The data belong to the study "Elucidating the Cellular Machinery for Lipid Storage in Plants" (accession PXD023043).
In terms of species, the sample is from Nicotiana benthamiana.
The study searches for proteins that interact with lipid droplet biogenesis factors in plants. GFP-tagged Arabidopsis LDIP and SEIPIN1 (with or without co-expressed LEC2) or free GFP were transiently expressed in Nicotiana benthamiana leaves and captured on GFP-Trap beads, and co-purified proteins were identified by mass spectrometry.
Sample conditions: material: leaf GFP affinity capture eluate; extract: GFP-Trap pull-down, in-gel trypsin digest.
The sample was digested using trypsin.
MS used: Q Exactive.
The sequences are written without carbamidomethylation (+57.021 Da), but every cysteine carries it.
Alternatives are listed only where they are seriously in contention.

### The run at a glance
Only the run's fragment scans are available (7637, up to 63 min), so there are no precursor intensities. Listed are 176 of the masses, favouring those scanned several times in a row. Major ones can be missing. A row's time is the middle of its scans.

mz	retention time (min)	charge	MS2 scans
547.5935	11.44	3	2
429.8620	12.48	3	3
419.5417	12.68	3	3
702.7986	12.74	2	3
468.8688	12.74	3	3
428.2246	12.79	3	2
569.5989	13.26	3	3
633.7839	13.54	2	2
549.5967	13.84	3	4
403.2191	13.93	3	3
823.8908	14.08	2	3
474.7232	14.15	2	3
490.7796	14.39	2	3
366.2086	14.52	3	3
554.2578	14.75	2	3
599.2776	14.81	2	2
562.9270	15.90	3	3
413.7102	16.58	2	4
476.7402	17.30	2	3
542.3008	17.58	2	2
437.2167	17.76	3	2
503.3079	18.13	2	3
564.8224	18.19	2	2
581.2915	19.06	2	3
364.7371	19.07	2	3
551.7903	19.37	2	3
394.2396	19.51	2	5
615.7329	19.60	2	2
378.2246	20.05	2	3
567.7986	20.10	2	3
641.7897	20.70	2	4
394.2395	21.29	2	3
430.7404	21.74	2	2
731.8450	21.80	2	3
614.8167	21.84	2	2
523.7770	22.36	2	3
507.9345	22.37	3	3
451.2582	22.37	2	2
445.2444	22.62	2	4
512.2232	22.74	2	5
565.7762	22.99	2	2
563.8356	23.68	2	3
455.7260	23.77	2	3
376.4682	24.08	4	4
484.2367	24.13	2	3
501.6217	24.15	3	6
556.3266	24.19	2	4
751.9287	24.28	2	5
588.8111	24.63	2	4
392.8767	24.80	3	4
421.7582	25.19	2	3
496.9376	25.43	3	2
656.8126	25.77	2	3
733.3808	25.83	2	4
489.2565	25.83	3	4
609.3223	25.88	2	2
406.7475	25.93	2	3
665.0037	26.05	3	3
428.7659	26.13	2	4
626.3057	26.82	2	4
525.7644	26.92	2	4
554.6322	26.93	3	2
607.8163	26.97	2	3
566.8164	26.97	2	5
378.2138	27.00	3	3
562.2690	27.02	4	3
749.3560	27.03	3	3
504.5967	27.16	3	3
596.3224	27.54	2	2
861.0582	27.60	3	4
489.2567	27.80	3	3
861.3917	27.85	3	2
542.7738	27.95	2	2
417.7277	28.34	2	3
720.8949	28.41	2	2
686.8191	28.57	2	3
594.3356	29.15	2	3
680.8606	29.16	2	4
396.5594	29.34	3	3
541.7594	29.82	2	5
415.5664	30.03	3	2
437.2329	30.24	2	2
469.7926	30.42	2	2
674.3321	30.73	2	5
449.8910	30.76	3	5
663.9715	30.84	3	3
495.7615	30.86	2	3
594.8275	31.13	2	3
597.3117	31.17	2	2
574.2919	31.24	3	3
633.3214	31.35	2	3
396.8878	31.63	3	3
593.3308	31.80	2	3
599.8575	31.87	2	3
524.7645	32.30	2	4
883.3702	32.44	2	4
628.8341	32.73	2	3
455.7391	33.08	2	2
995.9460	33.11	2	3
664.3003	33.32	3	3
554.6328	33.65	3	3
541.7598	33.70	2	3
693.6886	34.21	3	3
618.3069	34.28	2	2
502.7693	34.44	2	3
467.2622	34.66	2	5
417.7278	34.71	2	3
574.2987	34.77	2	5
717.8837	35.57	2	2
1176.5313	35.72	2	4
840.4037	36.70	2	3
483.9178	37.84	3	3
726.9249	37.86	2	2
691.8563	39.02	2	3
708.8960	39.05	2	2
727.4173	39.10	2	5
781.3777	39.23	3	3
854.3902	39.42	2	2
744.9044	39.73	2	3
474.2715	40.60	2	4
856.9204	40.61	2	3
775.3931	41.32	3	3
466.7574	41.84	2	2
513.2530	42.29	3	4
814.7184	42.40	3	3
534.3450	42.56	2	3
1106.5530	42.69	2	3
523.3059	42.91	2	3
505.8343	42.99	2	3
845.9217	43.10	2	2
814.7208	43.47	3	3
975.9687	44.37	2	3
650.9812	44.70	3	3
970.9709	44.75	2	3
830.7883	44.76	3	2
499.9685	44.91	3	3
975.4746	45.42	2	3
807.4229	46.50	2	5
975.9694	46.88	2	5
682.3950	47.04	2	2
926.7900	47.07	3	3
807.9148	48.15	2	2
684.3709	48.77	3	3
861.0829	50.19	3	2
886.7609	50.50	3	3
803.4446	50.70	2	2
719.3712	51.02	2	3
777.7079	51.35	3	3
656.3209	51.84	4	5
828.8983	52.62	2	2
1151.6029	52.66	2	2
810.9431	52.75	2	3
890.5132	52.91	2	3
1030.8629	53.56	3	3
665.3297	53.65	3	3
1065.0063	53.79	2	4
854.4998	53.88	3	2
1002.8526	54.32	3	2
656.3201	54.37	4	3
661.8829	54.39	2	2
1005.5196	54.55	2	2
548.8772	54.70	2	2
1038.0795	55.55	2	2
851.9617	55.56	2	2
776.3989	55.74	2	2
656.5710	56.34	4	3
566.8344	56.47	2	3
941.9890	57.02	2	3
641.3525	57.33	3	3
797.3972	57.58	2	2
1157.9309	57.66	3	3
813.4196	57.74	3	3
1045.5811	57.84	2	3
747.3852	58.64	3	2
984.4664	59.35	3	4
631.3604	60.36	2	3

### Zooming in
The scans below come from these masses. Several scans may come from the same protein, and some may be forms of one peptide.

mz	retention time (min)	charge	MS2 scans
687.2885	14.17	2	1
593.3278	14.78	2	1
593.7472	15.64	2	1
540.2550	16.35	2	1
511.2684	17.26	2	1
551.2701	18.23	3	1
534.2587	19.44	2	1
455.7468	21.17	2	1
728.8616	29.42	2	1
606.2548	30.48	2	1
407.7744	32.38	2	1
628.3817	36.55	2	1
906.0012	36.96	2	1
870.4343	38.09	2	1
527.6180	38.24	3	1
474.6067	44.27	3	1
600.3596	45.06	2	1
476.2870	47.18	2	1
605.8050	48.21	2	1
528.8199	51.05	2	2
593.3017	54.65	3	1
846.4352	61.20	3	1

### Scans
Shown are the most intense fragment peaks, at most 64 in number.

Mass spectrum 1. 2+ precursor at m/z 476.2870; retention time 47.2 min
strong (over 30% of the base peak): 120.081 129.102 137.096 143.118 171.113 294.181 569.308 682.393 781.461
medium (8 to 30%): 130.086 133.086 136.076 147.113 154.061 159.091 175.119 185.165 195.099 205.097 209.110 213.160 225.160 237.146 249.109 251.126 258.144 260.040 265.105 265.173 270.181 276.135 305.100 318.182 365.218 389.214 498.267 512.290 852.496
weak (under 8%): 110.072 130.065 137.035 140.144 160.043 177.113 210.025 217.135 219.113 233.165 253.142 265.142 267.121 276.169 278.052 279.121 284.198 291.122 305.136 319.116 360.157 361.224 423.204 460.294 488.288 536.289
Suggested sequence: VAVLGFAFK, secure
Assigned peaks: b2+ at 171.113; a2+ at 143.118; y5+ at 569.308; immonium F at 120.081; y6+ at 682.393; y7+ at 781.461; y2+ at 294.181; y1-H2O+ at 129.102; y1+ at 147.113; y8+ at 852.496; b3+ at 270.181; internal VL-CO at 185.165; internal GFA at 276.135; y3+ at 365.218; y1-NH3+ at 130.086; internal VL at 213.160; internal GF at 205.097; y4+ at 512.290; internal LGF at 318.182; y2-H2O+ at 276.169; internal GFAF at 423.204; internal FA at 219.113; internal AVL at 284.198

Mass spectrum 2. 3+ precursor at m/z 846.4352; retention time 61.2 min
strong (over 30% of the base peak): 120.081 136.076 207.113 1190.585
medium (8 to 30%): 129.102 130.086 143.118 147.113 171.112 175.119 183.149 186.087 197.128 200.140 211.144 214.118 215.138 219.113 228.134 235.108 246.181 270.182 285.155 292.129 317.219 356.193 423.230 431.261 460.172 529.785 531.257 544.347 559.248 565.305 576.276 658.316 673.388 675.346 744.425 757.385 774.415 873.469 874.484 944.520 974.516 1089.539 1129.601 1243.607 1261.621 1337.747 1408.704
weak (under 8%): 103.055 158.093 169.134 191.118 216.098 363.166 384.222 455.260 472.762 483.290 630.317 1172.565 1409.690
Suggested sequence: AYGANVVVAVNAFATDTEAELNAVK, secure
Assigned peaks: immonium F at 120.081; y11+ at 1190.585; immonium Y at 136.076; a2+ at 207.113; y7+ at 744.425; y12+ at 1261.621; internal ANV at 285.155; y9+ at 974.516; b6+ at 576.276; y10+ at 1089.539; b3+ at 292.129; y1+ at 147.113; y8+ at 873.469; b12+ at 1129.601; y6+ at 673.388; y5+ at 544.347; y4+ at 431.261; y1-H2O+ at 129.102; b8+ at 774.415; b2+ at 235.108; internal NV at 214.118; b6-NH3+ at 559.248; b7+ at 675.346; internal AN at 186.087; b7-NH3+ at 658.316; y1-NH3+ at 130.086; b10+ at 944.520; internal LN at 228.134; y2+ at 246.181; internal VA at 171.112; y13+ at 1408.704; internal AF at 219.113; internal AVNA at 356.193; internal LN-CO at 200.140; internal VVA at 270.182; y12-H2O+ at 1243.607; b8-NH3+ at 757.385; internal VA-CO at 143.118; y3+ at 317.219; internal AN-CO at 158.093; internal ANVV at 384.222; b4+ at 363.166; internal AF-CO at 191.118

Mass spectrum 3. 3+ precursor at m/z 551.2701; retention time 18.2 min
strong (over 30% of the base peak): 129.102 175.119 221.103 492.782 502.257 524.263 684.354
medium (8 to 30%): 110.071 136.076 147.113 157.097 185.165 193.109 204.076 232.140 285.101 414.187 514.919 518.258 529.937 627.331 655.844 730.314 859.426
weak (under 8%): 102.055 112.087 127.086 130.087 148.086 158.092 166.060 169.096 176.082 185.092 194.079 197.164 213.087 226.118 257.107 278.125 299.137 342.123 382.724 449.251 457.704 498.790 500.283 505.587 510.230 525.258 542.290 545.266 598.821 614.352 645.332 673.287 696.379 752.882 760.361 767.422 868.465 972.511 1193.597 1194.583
Suggested sequence: M[Oxidation]HGGGPDVTAGRPLDR, secure
Assigned peaks: y14++ at 684.354; y1+ at 175.119; b2-CH4SO+ at 221.103; y9++ at 492.782; y15+++ at 502.257; y13++ at 655.844; b2+ at 285.101; immonium H at 110.071; parent-CH4SO+++ at 529.937; y12++ at 627.331; y4+ at 500.283; y8-NH3+ at 868.465; y15++ at 752.882; a2+ at 257.107; y6-NH3+ at 696.379; b3+ at 342.123; parent-H2O+++ at 545.266; y11++ at 598.821; immonium R-NH3 at 112.087; y1-NH3+ at 158.092; b3-CH4SO+ at 278.125; y7-NH3+ at 767.422

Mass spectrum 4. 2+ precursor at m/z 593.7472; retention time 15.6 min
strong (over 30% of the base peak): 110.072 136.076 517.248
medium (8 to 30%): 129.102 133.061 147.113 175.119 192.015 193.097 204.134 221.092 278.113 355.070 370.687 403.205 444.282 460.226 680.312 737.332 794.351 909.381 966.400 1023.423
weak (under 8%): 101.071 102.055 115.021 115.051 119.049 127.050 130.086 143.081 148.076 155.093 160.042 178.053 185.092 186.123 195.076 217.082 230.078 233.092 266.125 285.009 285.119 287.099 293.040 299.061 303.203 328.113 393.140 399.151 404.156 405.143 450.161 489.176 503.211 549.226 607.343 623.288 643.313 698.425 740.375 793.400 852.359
Suggested sequence: DGGYGGGGGYGGGR, probable
Assigned peaks: immonium Y at 136.076; y9+ at 737.332; y10+ at 794.351; y8+ at 680.312; y1+ at 175.119; internal GGY at 278.113; y7+ at 623.288; b4+ at 393.140; b3+ at 230.078; b5+ at 450.161; b6-H2O+ at 489.176

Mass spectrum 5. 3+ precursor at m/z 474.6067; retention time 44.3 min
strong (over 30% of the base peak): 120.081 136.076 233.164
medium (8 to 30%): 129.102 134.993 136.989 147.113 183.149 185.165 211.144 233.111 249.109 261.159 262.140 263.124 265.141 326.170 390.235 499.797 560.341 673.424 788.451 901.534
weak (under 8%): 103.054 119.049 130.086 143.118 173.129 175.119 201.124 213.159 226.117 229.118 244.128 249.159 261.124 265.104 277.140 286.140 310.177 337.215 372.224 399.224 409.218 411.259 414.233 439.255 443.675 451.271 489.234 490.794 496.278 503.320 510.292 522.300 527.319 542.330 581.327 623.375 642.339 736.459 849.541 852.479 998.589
Suggested sequence: FLYPLDIGIKDK, secure
Assigned peaks: immonium F at 120.081; a2+ at 233.164; immonium Y at 136.076; y9++ at 499.797; internal PL-CO at 183.149; y7+ at 788.451; internal PLD at 326.170; y1-H2O+ at 129.102; b2+ at 261.159; y5+ at 560.341; y8+ at 901.534; y6+ at 673.424; y3+ at 390.235; y1+ at 147.113; y2+ at 262.140; internal PL at 211.144; y9+ at 998.589; y1-NH3+ at 130.086; internal YP at 261.124; y10++ at 581.327; internal YPLD at 489.234; internal DIG at 286.140; internal LD-CO at 201.124; internal GIKD at 414.233; y2-H2O+ at 244.128; internal LDIG at 399.224; y3-H2O+ at 372.224; internal LD at 229.118; y4+ at 503.320; internal PLDIG at 496.278; y8++ at 451.271; y6++ at 337.215; y9-H2O++ at 490.794; internal PLDI at 439.255; y5-H2O+ at 542.330

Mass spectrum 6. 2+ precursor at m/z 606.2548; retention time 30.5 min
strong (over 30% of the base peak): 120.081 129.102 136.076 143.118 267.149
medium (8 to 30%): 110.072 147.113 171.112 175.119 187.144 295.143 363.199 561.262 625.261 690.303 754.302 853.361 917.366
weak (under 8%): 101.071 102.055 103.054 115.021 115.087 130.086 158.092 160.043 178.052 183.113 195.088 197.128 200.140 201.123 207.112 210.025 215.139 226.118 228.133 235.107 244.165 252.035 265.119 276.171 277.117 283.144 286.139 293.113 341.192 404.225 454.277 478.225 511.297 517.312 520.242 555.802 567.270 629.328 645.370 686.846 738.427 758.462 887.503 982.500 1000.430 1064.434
Suggested sequence: FFYEM[Oxidation]DTSR, secure
Assigned peaks: immonium F at 120.081; a2+ at 267.149; immonium Y at 136.076; y7+ at 917.366; y1+ at 175.119; b2+ at 295.143; y6+ at 754.302; y6-CH4SO+ at 690.303; y5+ at 625.261; y3+ at 363.199; y5-CH4SO+ at 561.262; internal YE-CO at 265.119; internal YE at 293.113; immonium E at 102.055; y4+ at 478.225; y8-CH4SO+ at 1000.430; y1-NH3+ at 158.092; y8+ at 1064.434

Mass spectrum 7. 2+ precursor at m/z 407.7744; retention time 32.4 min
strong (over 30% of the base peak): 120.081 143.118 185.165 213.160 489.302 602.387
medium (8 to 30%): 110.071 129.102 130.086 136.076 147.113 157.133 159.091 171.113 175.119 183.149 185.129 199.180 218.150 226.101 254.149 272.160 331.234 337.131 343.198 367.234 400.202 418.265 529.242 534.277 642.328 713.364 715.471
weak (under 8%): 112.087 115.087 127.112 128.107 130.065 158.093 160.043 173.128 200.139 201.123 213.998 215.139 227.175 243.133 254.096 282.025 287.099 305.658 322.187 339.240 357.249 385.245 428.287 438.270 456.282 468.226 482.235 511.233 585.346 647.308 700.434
Suggested sequence: VLLASLAK, secure
Assigned peaks: a2+ at 185.165; y6+ at 602.387; b2+ at 213.160; y5+ at 489.302; y1-H2O+ at 129.102; internal LAS at 272.160; y2+ at 218.150; y1+ at 147.113; internal LAS-H2O at 254.149; y4+ at 418.265; y7+ at 715.471; internal LL-CO at 199.180; y1-NH3+ at 130.086; internal LA at 185.129; internal LA-CO at 157.133; internal ASLA at 343.198; y3+ at 331.234; y2-NH3+ at 201.123; internal LLAS at 385.245; internal LL at 227.175; y2-H2O+ at 200.139

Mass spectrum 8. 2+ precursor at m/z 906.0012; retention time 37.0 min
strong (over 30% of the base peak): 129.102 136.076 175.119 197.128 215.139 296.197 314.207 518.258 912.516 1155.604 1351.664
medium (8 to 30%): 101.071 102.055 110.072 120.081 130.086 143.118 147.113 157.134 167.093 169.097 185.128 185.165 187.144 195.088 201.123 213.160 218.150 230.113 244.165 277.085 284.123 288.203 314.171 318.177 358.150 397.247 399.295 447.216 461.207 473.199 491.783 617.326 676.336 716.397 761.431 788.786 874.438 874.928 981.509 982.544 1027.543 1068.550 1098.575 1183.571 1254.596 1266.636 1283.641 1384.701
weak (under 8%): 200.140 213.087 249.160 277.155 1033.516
Suggested sequence: ITVITQGADPVVVAENGK, secure
Assigned peaks: b3-H2O+ at 296.197; y9+ at 912.516; b2-H2O+ at 197.128; y1-H2O+ at 129.102; y5+ at 518.258; y12+ at 1155.604; b3+ at 314.207; b2+ at 215.139; y14+ at 1384.701; y6+ at 617.326; y1+ at 147.113; y7+ at 716.397; y13-NH3+ at 1266.636; y10+ at 1027.543; y3+ at 318.177; internal VI-CO at 185.165; internal TV at 201.123; a2+ at 187.144; y1-NH3+ at 130.086; immonium E at 102.055; internal TQ at 230.113; internal VI at 213.160; y11+ at 1098.575; y4+ at 447.216; immonium Q at 101.071; internal ADP at 284.123; internal DP at 213.087
Probably co-isolated: LAEM[Oxidation]PADSGYPAYLAAR, 2+, precursor 906.43. Ions: y1+ at 175.119; b2+ at 185.128; b3+ at 314.171; b4+ at 461.207; y7+ at 761.431; y9+ at 981.509; y10+ at 1068.550; y11+ at 1183.571; y13+ at 1351.664

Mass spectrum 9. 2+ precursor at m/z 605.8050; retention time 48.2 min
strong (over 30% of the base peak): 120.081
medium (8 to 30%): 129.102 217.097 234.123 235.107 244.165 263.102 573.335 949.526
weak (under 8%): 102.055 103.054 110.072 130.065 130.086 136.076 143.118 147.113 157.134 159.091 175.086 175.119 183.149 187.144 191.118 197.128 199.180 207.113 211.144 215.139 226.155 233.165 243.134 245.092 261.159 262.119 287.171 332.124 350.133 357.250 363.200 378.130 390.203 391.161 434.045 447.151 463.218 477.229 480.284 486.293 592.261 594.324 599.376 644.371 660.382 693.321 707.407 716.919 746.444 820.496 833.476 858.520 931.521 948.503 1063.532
Suggested sequence: FDDSFLELPK, secure
Assigned peaks: immonium F at 120.081; y2+ at 244.165; a2+ at 235.107; y1-H2O+ at 129.102; b2+ at 263.102; y1+ at 147.113; y8+ at 948.503; internal LE-CO at 215.139; y3+ at 357.250; y9+ at 1063.532; internal LE at 243.134; y1-NH3+ at 130.086; y2-H2O+ at 226.155; y5+ at 599.376; b2-H2O+ at 245.092; y7+ at 833.476; y6+ at 746.444; immonium E at 102.055; internal LP-CO at 183.149; b3+ at 378.130; internal FL-CO at 233.165; y4+ at 486.293; internal FLE at 390.203; b4-H2O+ at 447.151; a3+ at 350.133; internal LP at 211.144; internal DSFL at 463.218; internal FL at 261.159

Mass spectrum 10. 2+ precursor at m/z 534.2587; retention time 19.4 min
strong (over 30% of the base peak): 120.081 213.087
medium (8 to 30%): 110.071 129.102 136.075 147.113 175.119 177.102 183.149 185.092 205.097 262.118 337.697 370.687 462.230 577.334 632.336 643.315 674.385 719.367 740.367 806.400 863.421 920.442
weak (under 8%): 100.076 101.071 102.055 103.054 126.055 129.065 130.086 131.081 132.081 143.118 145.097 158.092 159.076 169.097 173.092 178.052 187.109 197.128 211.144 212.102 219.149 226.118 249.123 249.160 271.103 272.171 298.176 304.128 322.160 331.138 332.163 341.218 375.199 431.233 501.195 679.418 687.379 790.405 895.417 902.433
Suggested sequence: FGGSSVASAER, secure
Assigned peaks: immonium F at 120.081; y10+ at 920.442; b2+ at 205.097; y1+ at 175.119; y7+ at 719.367; y9+ at 863.421; y6+ at 632.336; y4+ at 462.230; a2+ at 177.102; b3+ at 262.118; y8+ at 806.400; immonium E at 102.055; internal AS-CO at 131.081; y3+ at 375.199; internal SV-H2O at 169.097; y1-NH3+ at 158.092; y10-H2O+ at 902.433; internal AS at 159.076; b4-H2O+ at 331.138; internal SV at 187.109

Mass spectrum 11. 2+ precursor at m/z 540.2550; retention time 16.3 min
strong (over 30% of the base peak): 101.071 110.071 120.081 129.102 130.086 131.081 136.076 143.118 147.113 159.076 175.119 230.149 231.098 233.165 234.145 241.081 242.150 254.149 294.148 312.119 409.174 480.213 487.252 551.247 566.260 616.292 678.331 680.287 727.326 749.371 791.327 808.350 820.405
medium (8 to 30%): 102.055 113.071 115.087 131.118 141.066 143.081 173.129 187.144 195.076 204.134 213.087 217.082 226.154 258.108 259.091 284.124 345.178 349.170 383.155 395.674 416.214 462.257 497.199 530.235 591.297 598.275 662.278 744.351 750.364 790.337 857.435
Suggested sequence: GTIQEAADM[Oxidation]K, secure
Assigned peaks: y2+ at 294.148; y1-H2O+ at 129.102; y6+ at 680.287; b3-H2O+ at 254.149; y5+ at 551.247; y7-NH3+ at 791.327; y6-CH4SO+ at 616.292; y1+ at 147.113; y2-CH4SO+ at 230.149; y7+ at 808.350; y4+ at 480.213; b2+ at 159.076; y1-NH3+ at 130.086; y5-CH4SO+ at 487.252; y3+ at 409.174; a2+ at 131.081; immonium Q at 101.071; y7-H2O++ at 395.674; y7-CH4SO+ at 744.351; internal AAD at 258.108; immonium E at 102.055; b2-H2O+ at 141.066; y6-H2O+ at 662.278; y3-CH4SO+ at 345.178; y7-H2O+ at 790.337; y4-CH4SO+ at 416.214; y8-CH4SO+ at 857.435

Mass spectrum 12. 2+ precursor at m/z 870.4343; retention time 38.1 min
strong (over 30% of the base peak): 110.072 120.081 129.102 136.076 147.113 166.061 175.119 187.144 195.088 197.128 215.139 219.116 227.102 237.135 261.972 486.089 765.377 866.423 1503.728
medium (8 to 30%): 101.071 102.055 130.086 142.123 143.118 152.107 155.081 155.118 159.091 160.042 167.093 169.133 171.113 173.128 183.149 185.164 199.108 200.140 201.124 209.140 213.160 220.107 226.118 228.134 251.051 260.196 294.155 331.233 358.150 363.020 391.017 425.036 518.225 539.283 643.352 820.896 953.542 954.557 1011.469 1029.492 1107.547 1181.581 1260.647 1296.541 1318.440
Suggested sequence: VHGWETDNVEEIALK, secure
Assigned peaks: y1-H2O+ at 129.102; b2+ at 237.135; immonium H at 110.072; y1+ at 147.113; y13+ at 1503.728; y1-NH3+ at 130.086; b3+ at 294.155; y14++ at 820.896; a2+ at 209.140; y2+ at 260.196; immonium W at 159.091; y3+ at 331.233; immonium E at 102.055; b11+ at 1296.541

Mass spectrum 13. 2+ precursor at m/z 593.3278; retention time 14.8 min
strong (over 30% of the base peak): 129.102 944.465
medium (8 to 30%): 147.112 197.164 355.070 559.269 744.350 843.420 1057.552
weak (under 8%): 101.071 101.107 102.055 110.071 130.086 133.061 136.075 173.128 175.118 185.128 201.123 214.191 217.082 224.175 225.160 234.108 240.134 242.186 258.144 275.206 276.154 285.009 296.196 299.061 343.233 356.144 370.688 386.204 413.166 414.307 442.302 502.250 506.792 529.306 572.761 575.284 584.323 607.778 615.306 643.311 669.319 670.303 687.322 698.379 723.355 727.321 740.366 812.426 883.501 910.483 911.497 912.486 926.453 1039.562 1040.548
Suggested sequence: KITVGQGPEEK, secure
Assigned peaks: y1-H2O+ at 129.102; y9+ at 944.465; y7+ at 744.350; y10+ at 1057.552; y8+ at 843.420; y5+ at 559.269; y1+ at 147.112; b2+ at 242.186; y2+ at 276.154; y4+ at 502.250; parent-H2O++ at 584.323; y2-H2O+ at 258.144; a1+ at 101.107; y1-NH3+ at 130.086; immonium E at 102.055; b2-H2O+ at 224.175; a4+ at 414.307; a2+ at 214.191; b4+ at 442.302; internal TV-CO at 173.128; immonium Q at 101.071; y9-H2O+ at 926.453; b2-NH3+ at 225.160; y6-NH3+ at 670.303; internal TV at 201.123; y6-H2O+ at 669.319; b3+ at 343.233; internal PEE at 356.144; y7-NH3+ at 727.321; internal TVGQ at 386.204; internal GPEE at 413.166

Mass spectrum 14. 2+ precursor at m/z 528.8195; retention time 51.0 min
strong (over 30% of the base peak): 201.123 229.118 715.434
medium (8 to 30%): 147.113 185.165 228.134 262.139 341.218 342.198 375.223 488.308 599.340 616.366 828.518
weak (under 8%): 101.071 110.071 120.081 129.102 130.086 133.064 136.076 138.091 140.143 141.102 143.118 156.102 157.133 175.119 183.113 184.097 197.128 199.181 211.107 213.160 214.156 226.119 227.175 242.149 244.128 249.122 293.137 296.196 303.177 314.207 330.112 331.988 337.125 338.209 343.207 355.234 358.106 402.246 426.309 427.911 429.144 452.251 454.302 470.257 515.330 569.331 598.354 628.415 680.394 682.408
Suggested sequence: DLIVQLLDK, secure
Assigned peaks: a2+ at 201.123; b2+ at 229.118; y6+ at 715.434; internal IVQ at 341.218; y7+ at 828.518; internal VQ at 228.134; y5+ at 616.366; y4+ at 488.308; y2+ at 262.139; y3+ at 375.223; internal IV-CO at 185.165; y5-NH3+ at 599.340; y1+ at 147.113; b3+ at 342.198; y1-H2O+ at 129.102; internal LIVQ at 454.302; internal IV at 213.160; y1-NH3+ at 130.086; y5-H2O+ at 598.354; internal QL at 242.149; immonium Q at 101.071; internal LI-CO at 199.181; internal QLL at 355.234; internal QLLD at 470.257; b5+ at 569.331; internal LI at 227.175; b2-H2O+ at 211.107; y2-H2O+ at 244.128; internal QL-CO at 214.156; b6+ at 682.408; a3+ at 314.207

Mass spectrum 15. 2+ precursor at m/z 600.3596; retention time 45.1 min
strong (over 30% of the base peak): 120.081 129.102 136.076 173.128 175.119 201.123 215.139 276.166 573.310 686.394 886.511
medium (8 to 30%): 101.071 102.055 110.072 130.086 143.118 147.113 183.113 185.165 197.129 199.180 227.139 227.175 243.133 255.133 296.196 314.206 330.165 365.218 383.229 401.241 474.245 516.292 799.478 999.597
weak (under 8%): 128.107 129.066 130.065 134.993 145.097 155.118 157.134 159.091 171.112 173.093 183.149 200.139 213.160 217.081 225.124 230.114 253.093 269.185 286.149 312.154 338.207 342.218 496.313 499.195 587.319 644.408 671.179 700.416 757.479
Suggested sequence: SIISLIGNVQR, secure
Assigned peaks: a2+ at 173.128; b2+ at 201.123; y5+ at 573.310; y8+ at 886.511; y6+ at 686.394; y1+ at 175.119; y9+ at 999.597; b4-H2O+ at 383.229; y7+ at 799.478; internal II-CO at 199.180; b3-H2O+ at 296.196; b3+ at 314.206; internal IG-CO at 143.118; b2-H2O+ at 183.113; internal II at 227.175; immonium Q at 101.071; y4+ at 516.292; b4+ at 401.241; internal IG at 171.112; y2-NH3+ at 286.149; b5-H2O+ at 496.313

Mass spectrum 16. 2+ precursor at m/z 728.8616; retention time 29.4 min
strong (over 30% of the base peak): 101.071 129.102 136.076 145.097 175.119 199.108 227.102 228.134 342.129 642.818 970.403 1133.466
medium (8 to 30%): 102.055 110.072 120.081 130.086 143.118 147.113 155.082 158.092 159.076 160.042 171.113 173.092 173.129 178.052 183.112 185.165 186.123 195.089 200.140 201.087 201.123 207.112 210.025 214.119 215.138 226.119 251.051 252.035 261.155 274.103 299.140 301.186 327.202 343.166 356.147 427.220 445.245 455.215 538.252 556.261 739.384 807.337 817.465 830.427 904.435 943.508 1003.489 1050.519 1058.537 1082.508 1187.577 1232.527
Suggested sequence: TAPEDLTPEEINK, secure
Assigned peaks: y1-H2O+ at 129.102; y11++ at 642.818; a2+ at 145.097; y7+ at 830.427; y1+ at 147.113; y9+ at 1058.537; y2+ at 261.155; b2+ at 173.092; immonium E at 102.055; y10+ at 1187.577; y1-NH3+ at 130.086; b2-H2O+ at 155.082; y8+ at 943.508

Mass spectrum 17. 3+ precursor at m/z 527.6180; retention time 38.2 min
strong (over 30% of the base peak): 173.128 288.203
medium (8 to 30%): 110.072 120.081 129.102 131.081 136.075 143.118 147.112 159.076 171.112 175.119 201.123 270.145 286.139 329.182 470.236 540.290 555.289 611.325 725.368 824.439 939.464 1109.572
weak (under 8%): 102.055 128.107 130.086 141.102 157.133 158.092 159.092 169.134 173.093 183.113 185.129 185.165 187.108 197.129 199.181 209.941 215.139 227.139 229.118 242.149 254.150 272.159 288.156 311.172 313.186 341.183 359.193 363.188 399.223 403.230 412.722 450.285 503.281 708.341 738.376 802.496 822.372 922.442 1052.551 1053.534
Suggested sequence: SLSALGIDVNAHDIR, secure
Assigned peaks: a2+ at 173.128; y2+ at 288.203; b2+ at 201.123; y8+ at 939.464; internal LG-CO at 143.118; y6+ at 725.368; y1+ at 175.119; y10+ at 1109.572; b3-H2O+ at 270.145; y10++ at 555.289; immonium H at 110.072; y7+ at 824.439; internal GID at 286.139; internal LG at 171.112; internal SA-CO at 131.081; internal SA at 159.076; internal SALG at 329.182; y5+ at 611.325; y8++ at 470.236; y4+ at 540.290; b4-H2O+ at 341.183; y7++ at 412.722; y3+ at 403.230; internal LSA at 272.159; internal AL-CO at 157.133; internal LSA-H2O at 254.150; b3+ at 288.156; internal LGID at 399.223; y9+ at 1052.551; b2-H2O+ at 183.113; internal ALG at 242.149; internal AL at 185.129; y8-NH3+ at 922.442; y6-NH3+ at 708.341; y1-NH3+ at 158.092; internal ID at 229.118; y6++ at 363.188; b4+ at 359.193

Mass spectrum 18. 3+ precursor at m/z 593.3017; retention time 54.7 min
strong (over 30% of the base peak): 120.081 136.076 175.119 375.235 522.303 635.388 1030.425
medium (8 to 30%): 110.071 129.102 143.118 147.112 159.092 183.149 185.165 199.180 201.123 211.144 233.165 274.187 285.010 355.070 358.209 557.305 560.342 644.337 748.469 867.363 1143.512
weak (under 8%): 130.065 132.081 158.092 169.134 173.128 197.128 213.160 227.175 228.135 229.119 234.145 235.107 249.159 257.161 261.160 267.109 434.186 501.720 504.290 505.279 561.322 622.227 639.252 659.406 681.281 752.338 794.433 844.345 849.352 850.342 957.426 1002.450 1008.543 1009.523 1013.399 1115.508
Suggested sequence: WGEHELDYLLFTVR, secure
Assigned peaks: y4+ at 522.303; y5+ at 635.388; immonium F at 120.081; immonium Y at 136.076; b8+ at 1030.425; y3+ at 375.235; y1+ at 175.119; immonium W at 159.092; b7+ at 867.363; b9+ at 1143.512; internal TV at 201.123; y6+ at 748.469; internal LF-CO at 233.165; y2+ at 274.187; internal LL-CO at 199.180; immonium H at 110.071; y3-NH3+ at 358.209; internal TV-CO at 173.128; y2-NH3+ at 257.161; y8-H2O+ at 1008.543; b5+ at 639.252; y4-NH3+ at 505.279; internal LD at 229.119; y9-H2O++ at 561.322; internal LF at 261.160; b7++ at 434.186; y4-H2O+ at 504.290; b6+ at 752.338; b7-H2O+ at 849.352; internal LL at 227.175; y1-NH3+ at 158.092; internal EH at 267.109; a9+ at 1115.508

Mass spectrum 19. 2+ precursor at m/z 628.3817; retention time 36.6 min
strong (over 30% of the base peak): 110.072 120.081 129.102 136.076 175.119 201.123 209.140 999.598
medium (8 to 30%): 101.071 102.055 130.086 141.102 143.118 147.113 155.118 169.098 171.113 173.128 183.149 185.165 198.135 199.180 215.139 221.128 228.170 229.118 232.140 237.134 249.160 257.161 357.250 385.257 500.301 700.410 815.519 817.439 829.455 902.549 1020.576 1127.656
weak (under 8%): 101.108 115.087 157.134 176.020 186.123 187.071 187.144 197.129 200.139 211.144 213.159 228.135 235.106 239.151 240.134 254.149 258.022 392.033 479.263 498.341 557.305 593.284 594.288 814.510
Suggested sequence: KGAPSGFILPIR, secure
Assigned peaks: immonium F at 120.081; y9+ at 999.598; y1+ at 175.119; y11+ at 1127.656; b3+ at 257.161; y8+ at 902.549; y3+ at 385.257; y9++ at 500.301; y7+ at 815.519; b2-NH3+ at 169.098; b3-NH3+ at 240.134; b3-H2O+ at 239.151; b2+ at 186.123; y4+ at 498.341; a1+ at 101.108

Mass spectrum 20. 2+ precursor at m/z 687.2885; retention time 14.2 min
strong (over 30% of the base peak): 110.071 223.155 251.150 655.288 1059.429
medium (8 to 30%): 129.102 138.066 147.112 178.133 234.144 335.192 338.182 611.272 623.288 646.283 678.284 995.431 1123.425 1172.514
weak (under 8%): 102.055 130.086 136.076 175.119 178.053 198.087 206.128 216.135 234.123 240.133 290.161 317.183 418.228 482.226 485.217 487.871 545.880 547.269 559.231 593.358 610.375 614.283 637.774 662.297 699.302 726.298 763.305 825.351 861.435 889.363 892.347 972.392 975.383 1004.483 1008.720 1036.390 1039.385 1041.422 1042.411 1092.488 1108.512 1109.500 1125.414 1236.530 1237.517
Suggested sequence: HLSM[Oxidation]YDEM[Oxidation]TSK, secure
Assigned peaks: b2+ at 251.150; immonium H at 110.071; a2+ at 223.155; parent-CH4SO++ at 655.288; y9-CH4SO+ at 1059.429; y1-H2O+ at 129.102; y9+ at 1123.425; y2+ at 234.144; y1+ at 147.112; parent-H2O++ at 678.284; y10-CH4SO+ at 1172.514; b3+ at 338.182; y5+ at 611.272; y3+ at 335.192; y1-NH3+ at 130.086; b6+ at 763.305; y4+ at 482.226; b7+ at 892.347; y7+ at 889.363; y4-CH4SO+ at 418.228; y2-H2O+ at 216.135; y8-CH4SO+ at 972.392; y5-CH4SO+ at 547.269; immonium Y at 136.076; y6-CH4SO+ at 662.297; y6+ at 726.298; y8+ at 1036.390; b4+ at 485.217; b8-CH4SO+ at 975.383; y3-H2O+ at 317.183; b8+ at 1039.385; immonium E at 102.055

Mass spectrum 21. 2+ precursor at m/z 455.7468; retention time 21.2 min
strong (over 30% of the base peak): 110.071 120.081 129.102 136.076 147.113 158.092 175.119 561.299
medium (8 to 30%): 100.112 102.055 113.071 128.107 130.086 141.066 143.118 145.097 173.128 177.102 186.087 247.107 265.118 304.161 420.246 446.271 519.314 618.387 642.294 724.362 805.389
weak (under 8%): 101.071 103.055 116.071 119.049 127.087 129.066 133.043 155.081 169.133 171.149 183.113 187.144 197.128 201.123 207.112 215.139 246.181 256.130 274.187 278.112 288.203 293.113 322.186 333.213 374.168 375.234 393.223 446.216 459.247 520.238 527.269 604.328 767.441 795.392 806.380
Suggested sequence: EYVVSSVK, secure
Assigned peaks: immonium Y at 136.076; y1-H2O+ at 129.102; y1+ at 147.113; y4+ at 420.246; y5+ at 519.314; a2+ at 265.118; y1-NH3+ at 130.086; y6+ at 618.387; a1+ at 102.055; y2+ at 246.181; y3+ at 333.213; b2+ at 293.113; b3-H2O+ at 374.168

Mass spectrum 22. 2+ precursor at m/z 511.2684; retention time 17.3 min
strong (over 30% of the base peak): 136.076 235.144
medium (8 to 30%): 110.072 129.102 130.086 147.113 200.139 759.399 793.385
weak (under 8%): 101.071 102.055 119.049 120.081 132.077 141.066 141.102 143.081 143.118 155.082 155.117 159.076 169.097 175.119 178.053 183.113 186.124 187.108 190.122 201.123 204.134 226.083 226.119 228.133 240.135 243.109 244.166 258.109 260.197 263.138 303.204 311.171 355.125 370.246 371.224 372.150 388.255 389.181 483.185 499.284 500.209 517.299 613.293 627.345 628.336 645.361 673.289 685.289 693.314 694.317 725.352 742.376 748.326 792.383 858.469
Suggested sequence: YVNQEQLK, secure
Assigned peaks: immonium Y at 136.076; a2+ at 235.144; y6+ at 759.399; y1-H2O+ at 129.102; y1+ at 147.113; y1-NH3+ at 130.086; b2+ at 263.138; internal NQ at 243.109; y6-NH3+ at 742.376; y7+ at 858.469; y4+ at 517.299; y2+ at 260.197; internal NQEQ at 500.209; y5+ at 645.361; internal NQE at 372.150; y3+ at 388.255; immonium E at 102.055; y5-NH3+ at 628.336; immonium Q at 101.071; y3-H2O+ at 370.246; internal QE at 258.109; y4-H2O+ at 499.284; y5-H2O+ at 627.345

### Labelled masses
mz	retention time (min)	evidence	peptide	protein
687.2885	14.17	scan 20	HLSM[Oxidation]YDEM[Oxidation]TSK	Adenosine kinase (A0A1U7X455)
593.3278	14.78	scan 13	KITVGQGPEEK	Formate--tetrahydrofolate ligase (A0A1S4DK81)
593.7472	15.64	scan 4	DGGYGGGGGYGGGR	GRBP1
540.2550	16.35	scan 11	GTIQEAADM[Oxidation]K	a variant or close relative of isopentenyl-diphosphate Delta-isomerase (A0A1U7Z1F4)
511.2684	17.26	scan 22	YVNQEQLK	a variant or close relative of isopentenyl-diphosphate Delta-isomerase (A0A1U7Z1F4)
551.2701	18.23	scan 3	M[Oxidation]HGGGPDVTAGRPLDR	Formate--tetrahydrofolate ligase (A0A1S4DK81)
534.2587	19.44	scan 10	FGGSSVASAER	aspartate kinase (A0A1U7X4Q0)
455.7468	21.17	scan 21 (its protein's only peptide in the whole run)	EYVVSSVK	ER membrane protein complex subunit 10 (A0A1U7WZS3) (rests on one peptide)
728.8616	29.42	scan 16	TAPEDLTPEEINK	Formate--tetrahydrofolate ligase (A0A1S4DK81)
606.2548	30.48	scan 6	FFYEM[Oxidation]DTSR	Glycine--tRNA ligase, chloroplastic/mitochondrial 2 isoform X1 (A0AC58TCG2)
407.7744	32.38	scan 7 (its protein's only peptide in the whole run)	VLLASLAK	glutathione transferase (A0A1U7WB56) (rests on one peptide)
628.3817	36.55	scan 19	KGAPSGFILPIR	Formate--tetrahydrofolate ligase (A0A1S4DK81)
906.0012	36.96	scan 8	ITVITQGADPVVVAENGK	a variant or close relative of Adenosine kinase (A0A1U7X455)
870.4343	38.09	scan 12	VHGWETDNVEEIALK	Adenosine kinase (A0A1U7X455)
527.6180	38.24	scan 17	SLSALGIDVNAHDIR	Glycine--tRNA ligase, chloroplastic/mitochondrial 2 isoform X1 (A0AC58TCG2)
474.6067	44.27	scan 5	FLYPLDIGIKDK	Formate--tetrahydrofolate ligase (A0A1S4DK81)
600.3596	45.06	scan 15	SIISLIGNVQR	aspartate kinase (A0A1U7X4Q0)
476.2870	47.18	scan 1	VAVLGFAFK	a variant or close relative of UDP-glucose 6-dehydrogenase (A0A1U7VHJ3)
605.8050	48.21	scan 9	FDDSFLELPK	Glycine--tRNA ligase, chloroplastic/mitochondrial 2 isoform X1 (A0AC58TCG2)
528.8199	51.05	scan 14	DLIVQLLDK	Glycine--tRNA ligase, chloroplastic/mitochondrial 2 isoform X1 (A0AC58TCG2)
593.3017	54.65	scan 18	WGEHELDYLLFTVR	isopentenyl-diphosphate Delta-isomerase (A0A1U7Z1F4)
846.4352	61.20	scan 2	AYGANVVVAVNAFATDTEAELNAVK	Formate--tetrahydrofolate ligase (A0A1S4DK81)

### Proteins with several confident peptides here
- Scans 2, 3, 5, 13, 16 and 19: 6 peptides of Formate--tetrahydrofolate ligase (LOC107830687, A0A1S4DK81, Nicotiana tabacum). These scans cover residues 204-216, 242-252, 405-420, 446-470, 514-525 and 577-588 of its 634 residues.
- Scans 6, 9, 14 and 17: 4 peptides of Glycine--tRNA ligase, chloroplastic/mitochondrial 2 isoform X1 (LOC107830076, A0AC58TCG2, Nicotiana tabacum). These scans cover residues 164-178, 408-416, 642-651 and 708-716 of its 1066 residues.
- Scans 8, 12 and 20: 3 peptides of Adenosine kinase (LOC104230519, A0A1U7X455, Nicotiana sylvestris) or of its close relatives.
- Scans 10 and 15: 2 peptides of aspartate kinase (LOC104230361, A0A1U7X4Q0, Nicotiana sylvestris). These scans cover residues 83-93 and 476-486 of its 564 residues.
- Scans 11, 18 and 22: 3 peptides of isopentenyl-diphosphate Delta-isomerase (LOC104249910, A0A1U7Z1F4, Nicotiana sylvestris) or of its close relatives.